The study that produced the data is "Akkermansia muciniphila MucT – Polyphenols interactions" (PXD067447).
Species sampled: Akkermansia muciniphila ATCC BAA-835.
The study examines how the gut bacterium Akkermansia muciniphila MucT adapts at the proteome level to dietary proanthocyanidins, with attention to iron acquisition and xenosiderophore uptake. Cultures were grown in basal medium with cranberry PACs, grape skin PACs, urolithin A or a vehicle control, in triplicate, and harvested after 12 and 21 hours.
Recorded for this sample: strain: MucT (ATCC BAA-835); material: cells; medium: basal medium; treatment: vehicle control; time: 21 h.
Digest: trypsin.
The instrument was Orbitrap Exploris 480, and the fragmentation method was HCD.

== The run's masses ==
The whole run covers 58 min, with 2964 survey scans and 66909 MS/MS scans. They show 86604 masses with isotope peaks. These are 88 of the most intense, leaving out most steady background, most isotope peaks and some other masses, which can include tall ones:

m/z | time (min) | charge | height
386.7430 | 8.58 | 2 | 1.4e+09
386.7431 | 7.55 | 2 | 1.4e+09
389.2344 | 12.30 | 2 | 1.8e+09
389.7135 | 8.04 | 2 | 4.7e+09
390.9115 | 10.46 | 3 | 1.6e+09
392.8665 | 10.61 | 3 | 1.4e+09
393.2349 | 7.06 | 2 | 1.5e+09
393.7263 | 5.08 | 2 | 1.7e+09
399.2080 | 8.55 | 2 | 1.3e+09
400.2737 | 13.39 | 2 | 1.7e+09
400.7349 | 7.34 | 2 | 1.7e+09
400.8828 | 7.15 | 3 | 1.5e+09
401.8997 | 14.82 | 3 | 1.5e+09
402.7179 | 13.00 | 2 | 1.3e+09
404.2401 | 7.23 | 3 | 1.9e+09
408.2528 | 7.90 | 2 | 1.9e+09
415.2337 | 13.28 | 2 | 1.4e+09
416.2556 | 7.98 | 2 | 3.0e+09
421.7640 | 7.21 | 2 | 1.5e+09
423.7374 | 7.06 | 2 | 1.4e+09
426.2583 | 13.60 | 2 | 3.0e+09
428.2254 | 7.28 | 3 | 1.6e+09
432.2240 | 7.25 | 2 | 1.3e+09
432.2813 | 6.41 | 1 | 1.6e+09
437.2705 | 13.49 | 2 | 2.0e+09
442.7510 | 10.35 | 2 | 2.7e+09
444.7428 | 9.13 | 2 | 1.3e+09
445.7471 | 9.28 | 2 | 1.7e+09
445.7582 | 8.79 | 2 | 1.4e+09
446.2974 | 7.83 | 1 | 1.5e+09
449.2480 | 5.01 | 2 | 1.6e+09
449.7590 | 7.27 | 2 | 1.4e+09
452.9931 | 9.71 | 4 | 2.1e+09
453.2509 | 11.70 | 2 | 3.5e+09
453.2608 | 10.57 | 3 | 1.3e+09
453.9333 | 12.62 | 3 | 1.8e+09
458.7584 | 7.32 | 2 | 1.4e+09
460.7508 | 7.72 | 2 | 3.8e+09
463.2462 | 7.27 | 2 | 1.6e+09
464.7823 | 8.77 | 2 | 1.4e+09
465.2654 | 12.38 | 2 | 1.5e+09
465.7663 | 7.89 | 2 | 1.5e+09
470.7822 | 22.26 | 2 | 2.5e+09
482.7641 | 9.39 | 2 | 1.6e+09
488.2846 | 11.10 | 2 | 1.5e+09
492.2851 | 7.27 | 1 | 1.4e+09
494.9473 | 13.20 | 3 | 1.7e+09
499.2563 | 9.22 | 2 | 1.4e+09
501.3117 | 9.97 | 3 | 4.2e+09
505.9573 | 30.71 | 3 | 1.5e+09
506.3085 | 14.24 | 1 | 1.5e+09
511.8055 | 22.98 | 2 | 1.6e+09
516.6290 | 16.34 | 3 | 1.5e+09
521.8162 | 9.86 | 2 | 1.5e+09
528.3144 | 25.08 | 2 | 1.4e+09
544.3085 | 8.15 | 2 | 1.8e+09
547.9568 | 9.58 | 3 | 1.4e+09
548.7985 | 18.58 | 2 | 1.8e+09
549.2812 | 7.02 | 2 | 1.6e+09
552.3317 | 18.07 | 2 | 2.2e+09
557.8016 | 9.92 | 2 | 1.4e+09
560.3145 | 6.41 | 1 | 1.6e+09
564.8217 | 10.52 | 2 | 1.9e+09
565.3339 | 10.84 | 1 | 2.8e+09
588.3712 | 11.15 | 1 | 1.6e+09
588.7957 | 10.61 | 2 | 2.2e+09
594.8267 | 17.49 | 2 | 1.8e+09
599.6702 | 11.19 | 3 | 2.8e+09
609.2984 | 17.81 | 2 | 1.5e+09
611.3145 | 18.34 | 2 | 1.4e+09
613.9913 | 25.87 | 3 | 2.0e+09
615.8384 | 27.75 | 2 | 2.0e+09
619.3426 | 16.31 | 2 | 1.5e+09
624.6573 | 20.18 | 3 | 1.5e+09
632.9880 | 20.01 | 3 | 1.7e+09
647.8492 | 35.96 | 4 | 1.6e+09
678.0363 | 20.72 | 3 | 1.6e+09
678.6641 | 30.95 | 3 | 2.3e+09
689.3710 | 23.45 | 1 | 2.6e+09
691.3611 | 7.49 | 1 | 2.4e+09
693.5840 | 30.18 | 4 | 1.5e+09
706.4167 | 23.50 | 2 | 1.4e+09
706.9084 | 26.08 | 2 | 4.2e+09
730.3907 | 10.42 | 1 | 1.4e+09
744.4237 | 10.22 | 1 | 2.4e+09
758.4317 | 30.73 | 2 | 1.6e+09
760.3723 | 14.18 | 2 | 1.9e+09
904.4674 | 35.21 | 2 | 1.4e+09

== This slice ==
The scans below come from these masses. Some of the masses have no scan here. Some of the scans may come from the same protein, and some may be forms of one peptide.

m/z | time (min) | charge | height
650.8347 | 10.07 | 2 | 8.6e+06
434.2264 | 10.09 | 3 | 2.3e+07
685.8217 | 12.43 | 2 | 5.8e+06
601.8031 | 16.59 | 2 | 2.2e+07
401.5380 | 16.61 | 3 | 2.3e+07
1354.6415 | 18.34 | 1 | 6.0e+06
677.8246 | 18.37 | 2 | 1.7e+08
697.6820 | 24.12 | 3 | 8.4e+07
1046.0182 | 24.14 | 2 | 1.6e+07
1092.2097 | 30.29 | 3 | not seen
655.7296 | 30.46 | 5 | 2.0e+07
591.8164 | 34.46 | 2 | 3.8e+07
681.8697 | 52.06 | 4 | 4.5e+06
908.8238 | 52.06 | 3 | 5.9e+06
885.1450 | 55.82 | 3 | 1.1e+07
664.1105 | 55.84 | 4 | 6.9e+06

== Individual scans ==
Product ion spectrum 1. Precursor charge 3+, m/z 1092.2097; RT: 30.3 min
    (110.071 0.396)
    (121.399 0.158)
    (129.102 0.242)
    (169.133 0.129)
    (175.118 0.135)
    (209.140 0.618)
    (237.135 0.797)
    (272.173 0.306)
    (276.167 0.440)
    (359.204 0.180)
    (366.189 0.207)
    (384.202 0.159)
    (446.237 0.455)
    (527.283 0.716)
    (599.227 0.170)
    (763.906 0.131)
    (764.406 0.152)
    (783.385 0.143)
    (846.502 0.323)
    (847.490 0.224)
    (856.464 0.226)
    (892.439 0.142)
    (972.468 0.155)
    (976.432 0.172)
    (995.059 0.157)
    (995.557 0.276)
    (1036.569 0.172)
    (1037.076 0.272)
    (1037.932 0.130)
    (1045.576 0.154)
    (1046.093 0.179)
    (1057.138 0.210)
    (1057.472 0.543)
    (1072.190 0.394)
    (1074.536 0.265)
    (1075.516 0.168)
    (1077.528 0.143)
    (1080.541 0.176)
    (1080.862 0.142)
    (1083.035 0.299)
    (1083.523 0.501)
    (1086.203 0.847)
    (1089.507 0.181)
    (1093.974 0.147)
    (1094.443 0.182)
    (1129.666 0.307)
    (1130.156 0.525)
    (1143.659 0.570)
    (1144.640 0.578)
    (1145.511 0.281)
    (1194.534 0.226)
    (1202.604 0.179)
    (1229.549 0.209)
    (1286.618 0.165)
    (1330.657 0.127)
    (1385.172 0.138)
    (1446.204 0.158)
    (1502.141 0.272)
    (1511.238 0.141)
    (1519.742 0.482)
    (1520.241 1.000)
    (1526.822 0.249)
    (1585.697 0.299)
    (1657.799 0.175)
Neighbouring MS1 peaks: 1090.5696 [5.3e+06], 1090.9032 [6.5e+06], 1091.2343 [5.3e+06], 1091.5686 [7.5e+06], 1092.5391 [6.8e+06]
Top hit: HVFSTNQENFLMDGKPVKIISGEMHYPR - 0.90
Source protein: Beta-galactosidase (Amuc_1686, B2UM60)
Fragment matches: 110.071 [immonium H]; 175.118 [y1]; 209.140 [a2]; 237.135 [b2]; 272.173 [y2]; 366.189 [b3-H2O]; 384.202 [b3]; 763.906 [y13 2+]; 764.406 [y13 2+ iso1]; 856.464 [y15 2+]; 976.432 [y8]; 1057.472 [b9]; 1086.203 [prec-H2O 3+]; 1089.507 [y9]; 1202.604 [y10]; 1286.618 [y22-NH3 2+]; 1446.204 [y25 2+]; 1511.238 [y26-NH3 2+]; 1519.742 [y26 2+]; 1520.241 [y26 2+ iso1]; 1526.822 [y13]

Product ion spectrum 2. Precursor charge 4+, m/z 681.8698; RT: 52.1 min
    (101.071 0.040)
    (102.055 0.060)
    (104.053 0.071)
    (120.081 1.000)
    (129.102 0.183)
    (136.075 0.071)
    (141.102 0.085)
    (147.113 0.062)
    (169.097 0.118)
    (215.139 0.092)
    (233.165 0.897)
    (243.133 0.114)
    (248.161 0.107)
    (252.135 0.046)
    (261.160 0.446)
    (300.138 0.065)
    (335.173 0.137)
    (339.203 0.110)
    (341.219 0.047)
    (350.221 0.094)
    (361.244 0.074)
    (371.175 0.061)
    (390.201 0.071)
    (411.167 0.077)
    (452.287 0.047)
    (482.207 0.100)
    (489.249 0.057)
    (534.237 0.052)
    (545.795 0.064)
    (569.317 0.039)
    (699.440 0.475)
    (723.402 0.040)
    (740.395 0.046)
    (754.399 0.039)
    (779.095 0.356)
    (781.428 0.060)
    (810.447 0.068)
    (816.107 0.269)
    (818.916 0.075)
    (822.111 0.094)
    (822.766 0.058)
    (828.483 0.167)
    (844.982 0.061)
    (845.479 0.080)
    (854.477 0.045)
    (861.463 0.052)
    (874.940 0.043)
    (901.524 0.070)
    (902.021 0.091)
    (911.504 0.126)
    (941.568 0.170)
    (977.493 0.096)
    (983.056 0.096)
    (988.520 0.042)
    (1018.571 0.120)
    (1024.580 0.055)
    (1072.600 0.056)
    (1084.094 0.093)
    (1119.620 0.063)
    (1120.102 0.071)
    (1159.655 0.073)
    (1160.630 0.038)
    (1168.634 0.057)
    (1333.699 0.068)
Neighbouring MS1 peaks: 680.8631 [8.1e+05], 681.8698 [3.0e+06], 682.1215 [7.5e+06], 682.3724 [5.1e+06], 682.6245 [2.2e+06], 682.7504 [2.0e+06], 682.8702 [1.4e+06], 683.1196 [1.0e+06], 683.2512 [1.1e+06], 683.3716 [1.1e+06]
Top hit: FLEPAMAYLKKVC[Propionamide]SMLEPLQITK - 0.85; else another sequence or form - 0.15
Source protein: Beta-galactosidase (Amuc_1686, B2UM60)
Fragment matches: 101.071 [immonium Q]; 102.055 [immonium E]; 104.053 [immonium M]; 120.081 [immonium F]; 129.102 [y1-H2O]; 136.075 [immonium Y]; 141.102 [internal-PA-CO]; 147.113 [y1]; 169.097 [internal-PA]; 215.139 [internal-IT]; 233.165 [a2]; 243.133 [internal-LE]; 248.161 [y2]; 261.160 [b2]; 300.138 [internal-PAM]; 339.203 [internal-PLQ]; 341.219 [y6-H2O 2+]; 350.221 [y6 2+]; 361.244 [y3]; 371.175 [internal-PAMA]; 390.201 [b3]; 452.287 [internal-PLQI]; 489.249 [internal-KVC[Propionamide]S]; 534.237 [internal-PAMAY]; 699.440 [y6]; 779.095 [y20 3+]; 822.111 [y21 3+]; 828.483 [y7]; 844.982 [y14 2+]; 845.479 [y14 2+ iso1]; 901.524 [y15 2+]; 902.021 [y15 2+ iso1]; 941.568 [y8]; 983.056 [y16 2+]; 1018.571 [y17 2+]; 1072.600 [y9]; 1084.094 [y18 2+]; 1119.620 [y19 2+]; 1159.655 [y10]; 1333.699 [y11]

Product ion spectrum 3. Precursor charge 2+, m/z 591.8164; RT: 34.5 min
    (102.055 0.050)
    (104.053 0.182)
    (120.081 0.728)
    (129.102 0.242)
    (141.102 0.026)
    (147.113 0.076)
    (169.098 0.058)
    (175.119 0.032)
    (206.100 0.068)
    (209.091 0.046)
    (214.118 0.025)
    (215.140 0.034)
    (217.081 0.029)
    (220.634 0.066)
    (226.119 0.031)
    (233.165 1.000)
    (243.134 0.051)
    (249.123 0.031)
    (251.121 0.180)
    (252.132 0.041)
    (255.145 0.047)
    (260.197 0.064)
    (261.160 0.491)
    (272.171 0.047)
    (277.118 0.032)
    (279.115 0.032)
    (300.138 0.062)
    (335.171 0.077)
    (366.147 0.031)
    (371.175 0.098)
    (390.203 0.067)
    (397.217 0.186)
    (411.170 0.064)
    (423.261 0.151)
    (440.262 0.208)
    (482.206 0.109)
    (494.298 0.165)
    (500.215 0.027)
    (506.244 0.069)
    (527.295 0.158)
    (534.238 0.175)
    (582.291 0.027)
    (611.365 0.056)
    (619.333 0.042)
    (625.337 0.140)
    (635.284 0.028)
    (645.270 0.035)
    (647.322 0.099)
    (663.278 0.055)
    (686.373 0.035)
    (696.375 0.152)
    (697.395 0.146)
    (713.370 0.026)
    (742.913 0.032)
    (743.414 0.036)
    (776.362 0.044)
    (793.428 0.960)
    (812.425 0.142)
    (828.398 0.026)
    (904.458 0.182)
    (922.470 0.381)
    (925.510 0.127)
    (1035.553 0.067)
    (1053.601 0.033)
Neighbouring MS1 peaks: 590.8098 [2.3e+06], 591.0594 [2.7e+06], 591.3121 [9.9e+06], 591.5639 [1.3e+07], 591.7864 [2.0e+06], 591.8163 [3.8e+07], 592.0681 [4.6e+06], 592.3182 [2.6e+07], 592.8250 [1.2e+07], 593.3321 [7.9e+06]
Against scan 2, this peptide measures about 1541.83 Da lighter. Shared peaks include scan 2's b2, b3 and y1.
Top hit: FLEPAMAYLK - 0.99
Source protein: Beta-galactosidase (Amuc_1686, B2UM60)
Fragment matches: 102.055 [immonium E]; 104.053 [immonium M]; 120.081 [immonium F]; 129.102 [y1-H2O]; 141.102 [internal-PA-CO]; 147.113 [y1]; 169.098 [internal-PA]; 215.140 [internal-LE-CO]; 233.165 [a2]; 243.134 [internal-LE]; 260.197 [y2]; 261.160 [b2]; 300.138 [internal-PAM]; 366.147 [internal-MAY]; 371.175 [internal-PAMA]; 390.203 [b3]; 397.217 [y7 2+]; 423.261 [y3]; 494.298 [y4]; 534.238 [internal-PAMAY]; 625.337 [y5]; 647.322 [internal-PAMAYL]; 696.375 [y6]; 793.428 [y7]; 904.458 [y8-H2O]; 922.470 [y8]; 1035.553 [y9]
Likely interfering peptide: MFEDNKLLGNFKLDGISPAPR/4 at m/z 591.31, with 175.119 [y1]; 272.171 [y2]; 279.115 [b2]; 440.262 [y4]; 527.295 [y5]; 697.395 [y7]; 812.425 [y8]; 925.510 [y9]; 1053.601 [y10]

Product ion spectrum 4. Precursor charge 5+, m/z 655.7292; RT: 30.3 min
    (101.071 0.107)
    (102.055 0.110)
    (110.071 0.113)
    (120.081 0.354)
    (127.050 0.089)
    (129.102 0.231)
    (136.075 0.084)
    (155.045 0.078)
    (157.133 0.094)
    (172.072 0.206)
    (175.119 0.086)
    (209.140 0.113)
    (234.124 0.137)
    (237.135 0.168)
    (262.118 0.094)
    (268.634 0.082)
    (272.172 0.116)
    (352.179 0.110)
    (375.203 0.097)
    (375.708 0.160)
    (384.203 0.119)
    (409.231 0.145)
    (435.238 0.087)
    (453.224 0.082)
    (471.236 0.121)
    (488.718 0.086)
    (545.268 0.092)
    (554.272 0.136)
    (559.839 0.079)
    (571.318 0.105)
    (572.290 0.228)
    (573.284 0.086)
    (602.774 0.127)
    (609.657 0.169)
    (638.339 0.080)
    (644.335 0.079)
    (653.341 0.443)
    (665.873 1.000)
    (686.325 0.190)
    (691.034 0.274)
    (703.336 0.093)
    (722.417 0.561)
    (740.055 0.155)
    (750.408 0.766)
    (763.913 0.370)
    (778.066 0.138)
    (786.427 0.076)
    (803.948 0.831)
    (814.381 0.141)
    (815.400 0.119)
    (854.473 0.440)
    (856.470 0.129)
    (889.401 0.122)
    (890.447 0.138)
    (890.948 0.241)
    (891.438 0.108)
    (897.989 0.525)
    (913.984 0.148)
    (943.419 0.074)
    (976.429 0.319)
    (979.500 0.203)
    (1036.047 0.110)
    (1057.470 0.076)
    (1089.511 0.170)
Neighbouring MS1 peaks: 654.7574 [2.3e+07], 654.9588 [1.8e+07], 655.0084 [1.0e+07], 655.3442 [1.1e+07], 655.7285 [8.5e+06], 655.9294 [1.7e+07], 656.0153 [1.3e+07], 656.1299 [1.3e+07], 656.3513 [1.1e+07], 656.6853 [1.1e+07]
The same neutral mass as scan 1, at another charge and at about the same time. Recurring here: scan 1's b3, b9, y1, y2, y8, y9, y13 2+ and y15 2+.
Top hit: HVFSTNQENFLMDGKPVKIISGEMHYPR - 0.99
Source protein: Beta-galactosidase (Amuc_1686, B2UM60)
Fragment matches: 101.071 [immonium Q]; 102.055 [immonium E]; 110.071 [immonium H]; 120.081 [immonium F]; 136.075 [immonium Y]; 175.119 [y1]; 209.140 [a2]; 234.124 [internal-NF-CO]; 237.135 [b2]; 262.118 [internal-NF]; 272.172 [y2]; 375.203 [internal-NFL]; 384.203 [b3]; 435.238 [y3]; 453.224 [b4-H2O]; 471.236 [b4]; 488.718 [y8 2+]; 545.268 [y9 2+]; 554.272 [b5-H2O]; 571.318 [y15 3+]; 572.290 [b5]; 602.774 [b10 2+]; 609.657 [y16 3+]; 653.341 [y17 3+]; 686.325 [b6]; 691.034 [y18 3+]; 703.336 [y5]; 740.055 [y19 3+]; 763.913 [y13 2+]; 778.066 [y20 3+]; 814.381 [b7]; 856.470 [y15 2+]; 889.401 [y7]; 913.984 [y16 2+]; 943.419 [b8]; 976.429 [y8]; 979.500 [y17 2+]; 1036.047 [y18 2+]; 1057.470 [b9]; 1089.511 [y9]

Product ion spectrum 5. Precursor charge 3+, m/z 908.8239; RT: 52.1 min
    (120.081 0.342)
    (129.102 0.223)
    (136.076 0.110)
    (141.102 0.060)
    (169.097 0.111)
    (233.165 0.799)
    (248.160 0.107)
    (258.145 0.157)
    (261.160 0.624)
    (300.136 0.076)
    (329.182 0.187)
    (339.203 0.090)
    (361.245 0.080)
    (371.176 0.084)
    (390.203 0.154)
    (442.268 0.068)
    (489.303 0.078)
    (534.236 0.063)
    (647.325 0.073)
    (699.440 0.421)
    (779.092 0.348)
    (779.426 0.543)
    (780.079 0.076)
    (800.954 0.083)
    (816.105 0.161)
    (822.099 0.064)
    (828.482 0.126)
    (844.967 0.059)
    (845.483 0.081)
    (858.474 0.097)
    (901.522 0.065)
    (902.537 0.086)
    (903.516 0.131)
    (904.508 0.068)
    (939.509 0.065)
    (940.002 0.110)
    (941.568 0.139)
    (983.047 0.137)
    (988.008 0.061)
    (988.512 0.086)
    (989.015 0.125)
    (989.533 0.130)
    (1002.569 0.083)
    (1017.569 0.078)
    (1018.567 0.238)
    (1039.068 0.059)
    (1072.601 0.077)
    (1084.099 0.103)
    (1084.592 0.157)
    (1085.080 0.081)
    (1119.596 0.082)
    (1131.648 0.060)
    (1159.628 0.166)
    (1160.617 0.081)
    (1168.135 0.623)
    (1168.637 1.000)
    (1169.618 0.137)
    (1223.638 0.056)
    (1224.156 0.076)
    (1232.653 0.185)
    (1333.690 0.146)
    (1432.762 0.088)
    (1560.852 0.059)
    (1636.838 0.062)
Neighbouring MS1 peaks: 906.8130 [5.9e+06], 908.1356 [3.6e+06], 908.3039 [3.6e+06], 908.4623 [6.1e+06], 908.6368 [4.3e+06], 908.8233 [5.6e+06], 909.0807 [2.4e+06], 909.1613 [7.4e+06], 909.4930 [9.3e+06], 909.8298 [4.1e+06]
The same neutral mass as scan 2, in a different charge state and at about the same time. Recurring here: scan 2's y11, y14 2+, y15 2+, y16 2+, y17 2+, y18 2+, y19 2+ and y20 3+.
Top hit: FLEPAMAYLKKVC[Propionamide]SMLEPLQITK - 0.75; else another sequence or form - 0.25
Source protein: Beta-galactosidase (Amuc_1686, B2UM60), if the peptide is right
Fragment matches: 120.081 [immonium F]; 129.102 [y1-H2O]; 136.076 [immonium Y]; 141.102 [internal-PA-CO]; 169.097 [internal-PA]; 233.165 [a2]; 248.160 [y2]; 261.160 [b2]; 300.136 [internal-PAM]; 339.203 [internal-PLQ]; 361.245 [y3]; 371.176 [internal-PAMA]; 390.203 [b3]; 489.303 [y4]; 534.236 [internal-PAMAY]; 647.325 [internal-PAMAYL]; 699.440 [y6]; 779.092 [y20 3+]; 779.426 [y20 3+ iso1]; 828.482 [y7]; 844.967 [y14 2+]; 901.522 [y15 2+]; 941.568 [y8]; 983.047 [y16 2+]; 1018.567 [y17 2+]; 1072.601 [y9]; 1084.099 [y18 2+]; 1084.592 [y18 2+ iso1]; 1119.596 [y19 2+]; 1159.628 [y10]; 1168.135 [y20 2+]; 1168.637 [y20 2+ iso1]; 1223.638 [y21-H2O 2+]; 1232.653 [y21 2+]; 1333.690 [y11]; 1432.762 [y12]; 1560.852 [y13]

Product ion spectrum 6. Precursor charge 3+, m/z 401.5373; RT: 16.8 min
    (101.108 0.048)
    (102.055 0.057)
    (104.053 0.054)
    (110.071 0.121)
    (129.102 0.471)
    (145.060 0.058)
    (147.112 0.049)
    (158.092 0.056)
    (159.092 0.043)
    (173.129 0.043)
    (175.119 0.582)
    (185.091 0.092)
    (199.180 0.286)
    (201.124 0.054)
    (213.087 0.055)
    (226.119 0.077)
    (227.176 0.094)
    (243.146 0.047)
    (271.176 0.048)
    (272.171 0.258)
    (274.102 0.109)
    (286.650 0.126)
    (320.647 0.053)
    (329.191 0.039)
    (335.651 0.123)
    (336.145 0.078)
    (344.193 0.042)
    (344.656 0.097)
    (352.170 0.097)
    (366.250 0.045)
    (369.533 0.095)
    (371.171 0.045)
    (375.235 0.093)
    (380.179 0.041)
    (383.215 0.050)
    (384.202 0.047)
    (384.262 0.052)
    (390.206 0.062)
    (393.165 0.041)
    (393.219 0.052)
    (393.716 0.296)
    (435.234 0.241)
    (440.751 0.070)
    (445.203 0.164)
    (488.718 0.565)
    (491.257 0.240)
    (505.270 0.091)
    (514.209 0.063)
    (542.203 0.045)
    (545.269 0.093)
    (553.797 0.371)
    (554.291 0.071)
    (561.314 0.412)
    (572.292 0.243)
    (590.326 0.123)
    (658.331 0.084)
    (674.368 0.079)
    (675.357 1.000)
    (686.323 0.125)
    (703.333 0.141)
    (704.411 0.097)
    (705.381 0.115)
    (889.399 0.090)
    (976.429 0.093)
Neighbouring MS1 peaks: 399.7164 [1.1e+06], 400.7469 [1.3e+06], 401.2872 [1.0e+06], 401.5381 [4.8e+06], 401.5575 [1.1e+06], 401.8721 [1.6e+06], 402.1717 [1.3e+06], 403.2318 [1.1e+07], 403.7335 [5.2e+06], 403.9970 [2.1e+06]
Compared with scan 1, the neutral mass is about 2072.02 Da lighter. Recurring here: scan 1's y1, y2 and y8.
Top hit: IISGEMHYPR - 0.99
Source protein: Beta-galactosidase (Amuc_1686, B2UM60)
Fragment matches: 102.055 [immonium E]; 104.053 [immonium M]; 110.071 [immonium H]; 158.092 [y1-NH3]; 175.119 [y1]; 199.180 [a2]; 227.176 [b2]; 272.171 [y2]; 274.102 [internal-SGE]; 286.650 [y4 2+]; 352.170 [y5 2+]; 435.234 [y3]; 445.203 [y7 2+]; 488.718 [y8 2+]; 572.292 [y4]; 703.333 [y5]; 889.399 [y7]; 976.429 [y8]

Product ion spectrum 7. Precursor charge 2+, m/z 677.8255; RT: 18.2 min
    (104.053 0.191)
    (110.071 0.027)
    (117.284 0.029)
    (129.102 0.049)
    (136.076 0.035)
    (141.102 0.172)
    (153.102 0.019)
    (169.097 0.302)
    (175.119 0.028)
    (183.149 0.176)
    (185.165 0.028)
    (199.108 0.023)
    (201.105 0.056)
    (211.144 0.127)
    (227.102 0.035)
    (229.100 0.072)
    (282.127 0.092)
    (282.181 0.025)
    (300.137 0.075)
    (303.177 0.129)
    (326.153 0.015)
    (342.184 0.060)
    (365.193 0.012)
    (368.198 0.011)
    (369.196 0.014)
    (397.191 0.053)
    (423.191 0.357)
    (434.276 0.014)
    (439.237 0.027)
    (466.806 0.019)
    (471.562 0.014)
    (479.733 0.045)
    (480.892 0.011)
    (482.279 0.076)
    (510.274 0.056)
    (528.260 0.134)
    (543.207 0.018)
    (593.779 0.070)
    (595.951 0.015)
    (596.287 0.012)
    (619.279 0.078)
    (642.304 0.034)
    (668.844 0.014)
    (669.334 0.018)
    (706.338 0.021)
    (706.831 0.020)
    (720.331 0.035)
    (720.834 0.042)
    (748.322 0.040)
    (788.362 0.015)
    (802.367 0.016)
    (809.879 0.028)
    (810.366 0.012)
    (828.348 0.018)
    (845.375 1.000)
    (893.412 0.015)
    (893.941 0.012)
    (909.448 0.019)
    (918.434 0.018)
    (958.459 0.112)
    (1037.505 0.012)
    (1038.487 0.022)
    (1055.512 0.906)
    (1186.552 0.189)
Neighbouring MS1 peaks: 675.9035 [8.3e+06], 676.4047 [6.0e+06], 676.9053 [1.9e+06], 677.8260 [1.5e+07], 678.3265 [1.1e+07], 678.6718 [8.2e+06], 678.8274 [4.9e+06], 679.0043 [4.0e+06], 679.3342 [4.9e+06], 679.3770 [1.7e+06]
Top hit: APMPLPESNDGAR - 0.99
Source protein: Beta-galactosidase (Amuc_1686, B2UM60)
Fragment matches: 104.053 [immonium M]; 141.102 [a2]; 169.097 [b2]; 175.119 [y1]; 183.149 [internal-PL-CO]; 199.108 [internal-PE-CO]; 201.105 [internal-PM-CO]; 211.144 [internal-PL]; 227.102 [internal-PE]; 229.100 [internal-PM]; 282.127 [b3-H2O]; 300.137 [b3]; 303.177 [y3]; 326.153 [internal-PMP]; 342.184 [internal-MPL]; 369.196 [a4]; 397.191 [b4]; 423.191 [y8 2+]; 439.237 [internal-PMPL]; 479.733 [y9 2+]; 482.279 [a5]; 510.274 [b5]; 528.260 [y10 2+]; 543.207 [internal-PESND]; 593.779 [y11 2+]; 619.279 [y6]; 642.304 [y12 2+]; 748.322 [y7]; 828.348 [y8-NH3]; 845.375 [y8]; 958.459 [y9]; 1037.505 [y10-H2O]; 1038.487 [y10-NH3]; 1055.512 [y10]; 1186.552 [y11]

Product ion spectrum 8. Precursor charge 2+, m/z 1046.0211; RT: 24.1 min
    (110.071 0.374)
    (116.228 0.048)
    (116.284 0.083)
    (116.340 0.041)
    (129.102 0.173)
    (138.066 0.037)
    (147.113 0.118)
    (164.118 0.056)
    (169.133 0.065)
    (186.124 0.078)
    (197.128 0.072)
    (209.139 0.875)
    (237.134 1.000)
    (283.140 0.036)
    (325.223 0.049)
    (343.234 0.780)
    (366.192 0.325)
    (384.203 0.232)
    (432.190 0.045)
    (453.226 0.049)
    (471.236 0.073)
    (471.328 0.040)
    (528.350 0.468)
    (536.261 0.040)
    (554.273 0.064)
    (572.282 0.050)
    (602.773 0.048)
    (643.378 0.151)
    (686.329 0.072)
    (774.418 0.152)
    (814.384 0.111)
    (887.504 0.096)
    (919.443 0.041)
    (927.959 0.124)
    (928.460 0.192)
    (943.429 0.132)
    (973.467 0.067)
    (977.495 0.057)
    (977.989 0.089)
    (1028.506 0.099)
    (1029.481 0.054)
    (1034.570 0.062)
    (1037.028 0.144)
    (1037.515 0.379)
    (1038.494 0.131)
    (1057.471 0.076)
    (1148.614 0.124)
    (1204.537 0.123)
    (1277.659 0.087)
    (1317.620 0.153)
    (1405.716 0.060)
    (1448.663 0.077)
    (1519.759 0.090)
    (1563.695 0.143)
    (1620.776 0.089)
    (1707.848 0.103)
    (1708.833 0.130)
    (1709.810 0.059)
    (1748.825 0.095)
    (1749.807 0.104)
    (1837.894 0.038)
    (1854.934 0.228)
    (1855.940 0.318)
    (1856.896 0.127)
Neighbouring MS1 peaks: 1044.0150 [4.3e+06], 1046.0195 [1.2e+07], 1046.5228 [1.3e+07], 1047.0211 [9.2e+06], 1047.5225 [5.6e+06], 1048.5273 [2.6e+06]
Against scan 1, this peptide measures about 1183.58 Da lighter. Recurring here: that scan's b2, b3 and b9. Moved by the same mass, divided by the ion's charge: that scan's y13 to 343.234 (y3 here), y26 2+ to 927.959 (y16 2+ here).
Top hit: HVFSTNQENFLMDGKPVK - 0.99
Source protein: Beta-galactosidase (Amuc_1686, B2UM60)
Fragment matches: 110.071 [immonium H]; 129.102 [y1-H2O]; 147.113 [y1]; 169.133 [internal-PV-CO]; 186.124 [internal-GK]; 197.128 [internal-PV]; 209.139 [a2]; 237.134 [b2]; 325.223 [y3-H2O]; 343.234 [y3]; 366.192 [b3-H2O]; 384.203 [b3]; 432.190 [internal-MDGK]; 453.226 [b4-H2O]; 471.236 [b4]; 471.328 [y4]; 528.350 [y5]; 554.273 [b5-H2O]; 572.282 [b5]; 602.773 [b10 2+]; 643.378 [y6]; 686.329 [b6]; 774.418 [y7]; 814.384 [b7]; 887.504 [y8]; 919.443 [y16-NH3 2+]; 927.959 [y16 2+]; 928.460 [y16 2+ iso1]; 943.429 [b8]; 977.495 [y17 2+]; 977.989 [y17 2+ iso1]; 1029.481 [a9]; 1034.570 [y9]; 1037.515 [prec-NH3 2+]; 1057.471 [b9]; 1148.614 [y10]; 1204.537 [b10]; 1277.659 [y11]; 1317.620 [b11]; 1405.716 [y12]; 1448.663 [b12]; 1519.759 [y13]; 1563.695 [b13]; 1707.848 [y15]; 1748.825 [b15]; 1837.894 [y16-NH3]

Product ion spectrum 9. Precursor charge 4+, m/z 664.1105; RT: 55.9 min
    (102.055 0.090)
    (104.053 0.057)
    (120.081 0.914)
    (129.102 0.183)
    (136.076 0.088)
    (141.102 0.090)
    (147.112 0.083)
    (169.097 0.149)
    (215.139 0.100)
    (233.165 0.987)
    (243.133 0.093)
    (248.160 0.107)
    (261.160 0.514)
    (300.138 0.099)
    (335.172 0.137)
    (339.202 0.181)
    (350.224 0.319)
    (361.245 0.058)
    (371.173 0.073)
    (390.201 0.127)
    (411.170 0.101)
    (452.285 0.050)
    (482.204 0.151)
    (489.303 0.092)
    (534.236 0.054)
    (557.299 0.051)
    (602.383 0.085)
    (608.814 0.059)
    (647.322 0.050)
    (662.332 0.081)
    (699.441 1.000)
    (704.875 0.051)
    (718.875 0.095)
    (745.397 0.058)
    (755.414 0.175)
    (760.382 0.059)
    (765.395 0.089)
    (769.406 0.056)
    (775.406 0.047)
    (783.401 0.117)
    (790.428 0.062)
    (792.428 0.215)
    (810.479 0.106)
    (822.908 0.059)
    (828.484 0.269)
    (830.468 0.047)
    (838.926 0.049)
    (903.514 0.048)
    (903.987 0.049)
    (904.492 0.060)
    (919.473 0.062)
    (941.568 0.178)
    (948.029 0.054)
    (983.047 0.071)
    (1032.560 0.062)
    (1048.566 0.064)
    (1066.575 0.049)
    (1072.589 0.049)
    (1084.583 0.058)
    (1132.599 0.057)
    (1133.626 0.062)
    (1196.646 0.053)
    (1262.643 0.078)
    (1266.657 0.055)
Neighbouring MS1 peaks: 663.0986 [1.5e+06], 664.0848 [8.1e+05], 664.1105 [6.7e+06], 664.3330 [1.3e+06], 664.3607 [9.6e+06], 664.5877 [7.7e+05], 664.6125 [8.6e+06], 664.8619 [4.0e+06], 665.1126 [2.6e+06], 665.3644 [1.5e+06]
Against scan 2, this peptide measures about 71.04 Da lighter. Shared peaks include that scan's y1, y2, y3, y6, y6 2+, y7, y8 and y9. Moved by the same mass, divided by the ion's charge: scan 2's y11 to 1262.643, y17 2+ to 983.047, y18 2+ to 1048.566, y20 3+ to 755.414.
Top hit: FLEPAMAYLKKVCSMLEPLQITK - 0.99
Source protein: Beta-galactosidase (Amuc_1686, B2UM60)
Fragment matches: 102.055 [immonium E]; 104.053 [immonium M]; 120.081 [immonium F]; 129.102 [y1-H2O]; 136.076 [immonium Y]; 141.102 [internal-PA-CO]; 147.112 [y1]; 169.097 [internal-PA]; 215.139 [internal-IT]; 233.165 [a2]; 243.133 [internal-LE]; 248.160 [y2]; 261.160 [b2]; 300.138 [internal-PAM]; 339.202 [internal-PLQ]; 350.224 [y6 2+]; 361.245 [y3]; 371.173 [internal-PAMA]; 390.201 [b3]; 452.285 [internal-PLQI]; 489.303 [y4]; 534.236 [internal-PAMAY]; 602.383 [y5]; 647.322 [internal-PAMAYL]; 699.441 [y6]; 745.397 [y13 2+]; 755.414 [y20 3+]; 760.382 [b7]; 810.479 [y7-H2O]; 828.484 [y7]; 941.568 [y8]; 983.047 [y17 2+]; 1048.566 [y18 2+]; 1072.589 [y9]; 1132.599 [y20 2+]; 1262.643 [y11]

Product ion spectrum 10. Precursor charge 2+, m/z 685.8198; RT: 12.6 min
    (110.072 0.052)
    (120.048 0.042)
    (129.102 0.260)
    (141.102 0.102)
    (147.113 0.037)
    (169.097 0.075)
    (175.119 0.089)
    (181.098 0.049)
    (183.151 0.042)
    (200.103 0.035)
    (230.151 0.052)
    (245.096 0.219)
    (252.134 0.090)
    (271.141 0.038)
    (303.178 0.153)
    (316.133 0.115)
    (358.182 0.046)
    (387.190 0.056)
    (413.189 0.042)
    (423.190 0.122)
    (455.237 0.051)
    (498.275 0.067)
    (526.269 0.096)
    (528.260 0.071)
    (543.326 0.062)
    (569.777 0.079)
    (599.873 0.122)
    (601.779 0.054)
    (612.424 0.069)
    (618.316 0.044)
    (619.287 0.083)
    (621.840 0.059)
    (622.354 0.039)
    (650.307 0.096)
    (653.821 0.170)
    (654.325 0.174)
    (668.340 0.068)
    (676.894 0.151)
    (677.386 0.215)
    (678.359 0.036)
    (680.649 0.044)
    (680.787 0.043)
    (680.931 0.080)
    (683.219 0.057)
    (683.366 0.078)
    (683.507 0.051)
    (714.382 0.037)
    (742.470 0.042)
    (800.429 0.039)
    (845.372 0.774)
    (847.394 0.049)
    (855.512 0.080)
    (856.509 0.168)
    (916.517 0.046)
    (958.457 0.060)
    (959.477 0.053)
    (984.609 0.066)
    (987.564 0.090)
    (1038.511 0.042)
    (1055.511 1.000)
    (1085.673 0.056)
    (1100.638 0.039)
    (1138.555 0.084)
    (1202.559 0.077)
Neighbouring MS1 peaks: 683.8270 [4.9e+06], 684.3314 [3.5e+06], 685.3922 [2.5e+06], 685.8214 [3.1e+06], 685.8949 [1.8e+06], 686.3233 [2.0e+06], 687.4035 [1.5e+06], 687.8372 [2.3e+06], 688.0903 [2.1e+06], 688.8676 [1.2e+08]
Against scan 7, the neutral mass is about 15.99 Da heavier. Recurring here: scan 7's y1, y3, y6, y8, y8 2+, y9, y10 and y10 2+. Shifted by that mass, divided by the ion's charge: that scan's b3 to 316.133, b4 to 413.189, b5 to 526.269, y11 to 1202.559, y11 2+ to 601.779.
Top hit: APM[Oxidation]PLPESNDGAR - 0.99
Source protein: Beta-galactosidase (Amuc_1686, B2UM60)
Fragment matches: 141.102 [a2]; 169.097 [b2]; 175.119 [y1]; 245.096 [internal-PM[Oxidation]]; 252.134 [b3-CH4SO]; 303.178 [y3]; 316.133 [b3]; 358.182 [internal-M[Oxidation]PL]; 413.189 [b4]; 423.190 [y8 2+]; 498.275 [a5]; 526.269 [b5]; 528.260 [y10 2+]; 569.777 [y11-CH4SO 2+]; 601.779 [y11 2+]; 619.287 [y6]; 650.307 [y12 2+]; 653.821 [prec-CH4SO 2+]; 654.325 [prec-CH4SO 2+ iso1]; 845.372 [y8]; 958.457 [y9]; 1055.511 [y10]; 1138.555 [y11-CH4SO]; 1202.559 [y11]

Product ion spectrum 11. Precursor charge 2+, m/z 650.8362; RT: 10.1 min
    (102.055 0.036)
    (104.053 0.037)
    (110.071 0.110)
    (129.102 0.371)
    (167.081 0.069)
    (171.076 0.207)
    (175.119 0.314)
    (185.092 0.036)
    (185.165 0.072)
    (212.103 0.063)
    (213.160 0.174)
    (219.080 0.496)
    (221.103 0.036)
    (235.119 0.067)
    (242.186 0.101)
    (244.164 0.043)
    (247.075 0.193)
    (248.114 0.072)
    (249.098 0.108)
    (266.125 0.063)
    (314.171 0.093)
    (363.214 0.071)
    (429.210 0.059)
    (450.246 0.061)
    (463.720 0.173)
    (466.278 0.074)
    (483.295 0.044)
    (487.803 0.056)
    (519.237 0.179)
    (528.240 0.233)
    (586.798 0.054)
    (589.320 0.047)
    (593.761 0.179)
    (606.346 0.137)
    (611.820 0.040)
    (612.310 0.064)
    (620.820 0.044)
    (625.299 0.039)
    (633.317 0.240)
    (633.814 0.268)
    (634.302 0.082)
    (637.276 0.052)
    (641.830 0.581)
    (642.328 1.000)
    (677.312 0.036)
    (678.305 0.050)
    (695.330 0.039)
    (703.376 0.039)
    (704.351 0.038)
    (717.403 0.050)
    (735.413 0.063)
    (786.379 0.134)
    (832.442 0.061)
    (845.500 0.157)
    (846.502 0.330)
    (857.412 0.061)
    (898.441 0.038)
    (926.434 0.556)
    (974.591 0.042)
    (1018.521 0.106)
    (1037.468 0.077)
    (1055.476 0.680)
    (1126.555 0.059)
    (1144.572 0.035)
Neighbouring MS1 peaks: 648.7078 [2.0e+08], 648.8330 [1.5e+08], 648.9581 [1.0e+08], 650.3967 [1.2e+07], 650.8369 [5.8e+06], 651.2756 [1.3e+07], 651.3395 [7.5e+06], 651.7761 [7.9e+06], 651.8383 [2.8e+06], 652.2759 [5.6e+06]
Top hit: QHWKDRFQR - 0.99
Source protein: Beta-galactosidase (Amuc_1686, B2UM60)
Fragment matches: 110.071 [immonium H]; 175.119 [y1]; 248.114 [b2-H2O]; 249.098 [b2-NH3]; 266.125 [b2]; 450.246 [y3]; 589.320 [y4-NH3]; 606.346 [y4]; 641.830 [prec-H2O 2+]; 642.328 [prec-NH3 2+]; 677.312 [b5-H2O]; 678.305 [b5-NH3]; 695.330 [b5]; 704.351 [y5-NH3]; 832.442 [y6-NH3]; 1018.521 [y7-NH3]; 1126.555 [b8]

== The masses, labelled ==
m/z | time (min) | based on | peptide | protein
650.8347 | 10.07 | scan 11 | QHWKDRFQR | Beta-galactosidase (B2UM60)
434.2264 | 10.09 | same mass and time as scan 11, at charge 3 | QHWKDRFQR | Beta-galactosidase (B2UM60)
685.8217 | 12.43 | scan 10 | APM[Oxidation]PLPESNDGAR | Beta-galactosidase (B2UM60)
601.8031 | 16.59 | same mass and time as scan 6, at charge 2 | IISGEMHYPR | Beta-galactosidase (B2UM60)
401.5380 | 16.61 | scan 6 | IISGEMHYPR | Beta-galactosidase (B2UM60)
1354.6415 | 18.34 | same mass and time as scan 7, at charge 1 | APMPLPESNDGAR | Beta-galactosidase (B2UM60)
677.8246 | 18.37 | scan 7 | APMPLPESNDGAR | Beta-galactosidase (B2UM60)
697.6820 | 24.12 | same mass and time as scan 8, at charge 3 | HVFSTNQENFLMDGKPVK | Beta-galactosidase (B2UM60)
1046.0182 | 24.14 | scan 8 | HVFSTNQENFLMDGKPVK | Beta-galactosidase (B2UM60)
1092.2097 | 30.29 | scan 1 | HVFSTNQENFLMDGKPVKIISGEMHYPR | Beta-galactosidase (B2UM60)
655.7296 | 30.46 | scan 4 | HVFSTNQENFLMDGKPVKIISGEMHYPR | Beta-galactosidase (B2UM60)
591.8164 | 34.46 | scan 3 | FLEPAMAYLK | Beta-galactosidase (B2UM60)
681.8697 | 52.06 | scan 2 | FLEPAMAYLKKVC[Propionamide]SMLEPLQITK | Beta-galactosidase (B2UM60)
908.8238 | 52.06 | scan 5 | FLEPAMAYLKKVC[Propionamide]SMLEPLQITK (uncertain) | Beta-galactosidase (B2UM60), if the peptide is right
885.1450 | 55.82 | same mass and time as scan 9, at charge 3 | FLEPAMAYLKKVCSMLEPLQITK | Beta-galactosidase (B2UM60)
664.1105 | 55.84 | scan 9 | FLEPAMAYLKKVCSMLEPLQITK | Beta-galactosidase (B2UM60)

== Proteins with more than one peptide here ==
- Scans 1, 2, 3, 4, 6, 7, 8, 9, 10 and 11: 7 peptides of Beta-galactosidase (Amuc_1686, B2UM60). These scans cover residues 19-59, 63-71 and 154-176 of its 780 residues. Scan 5 may belong here too.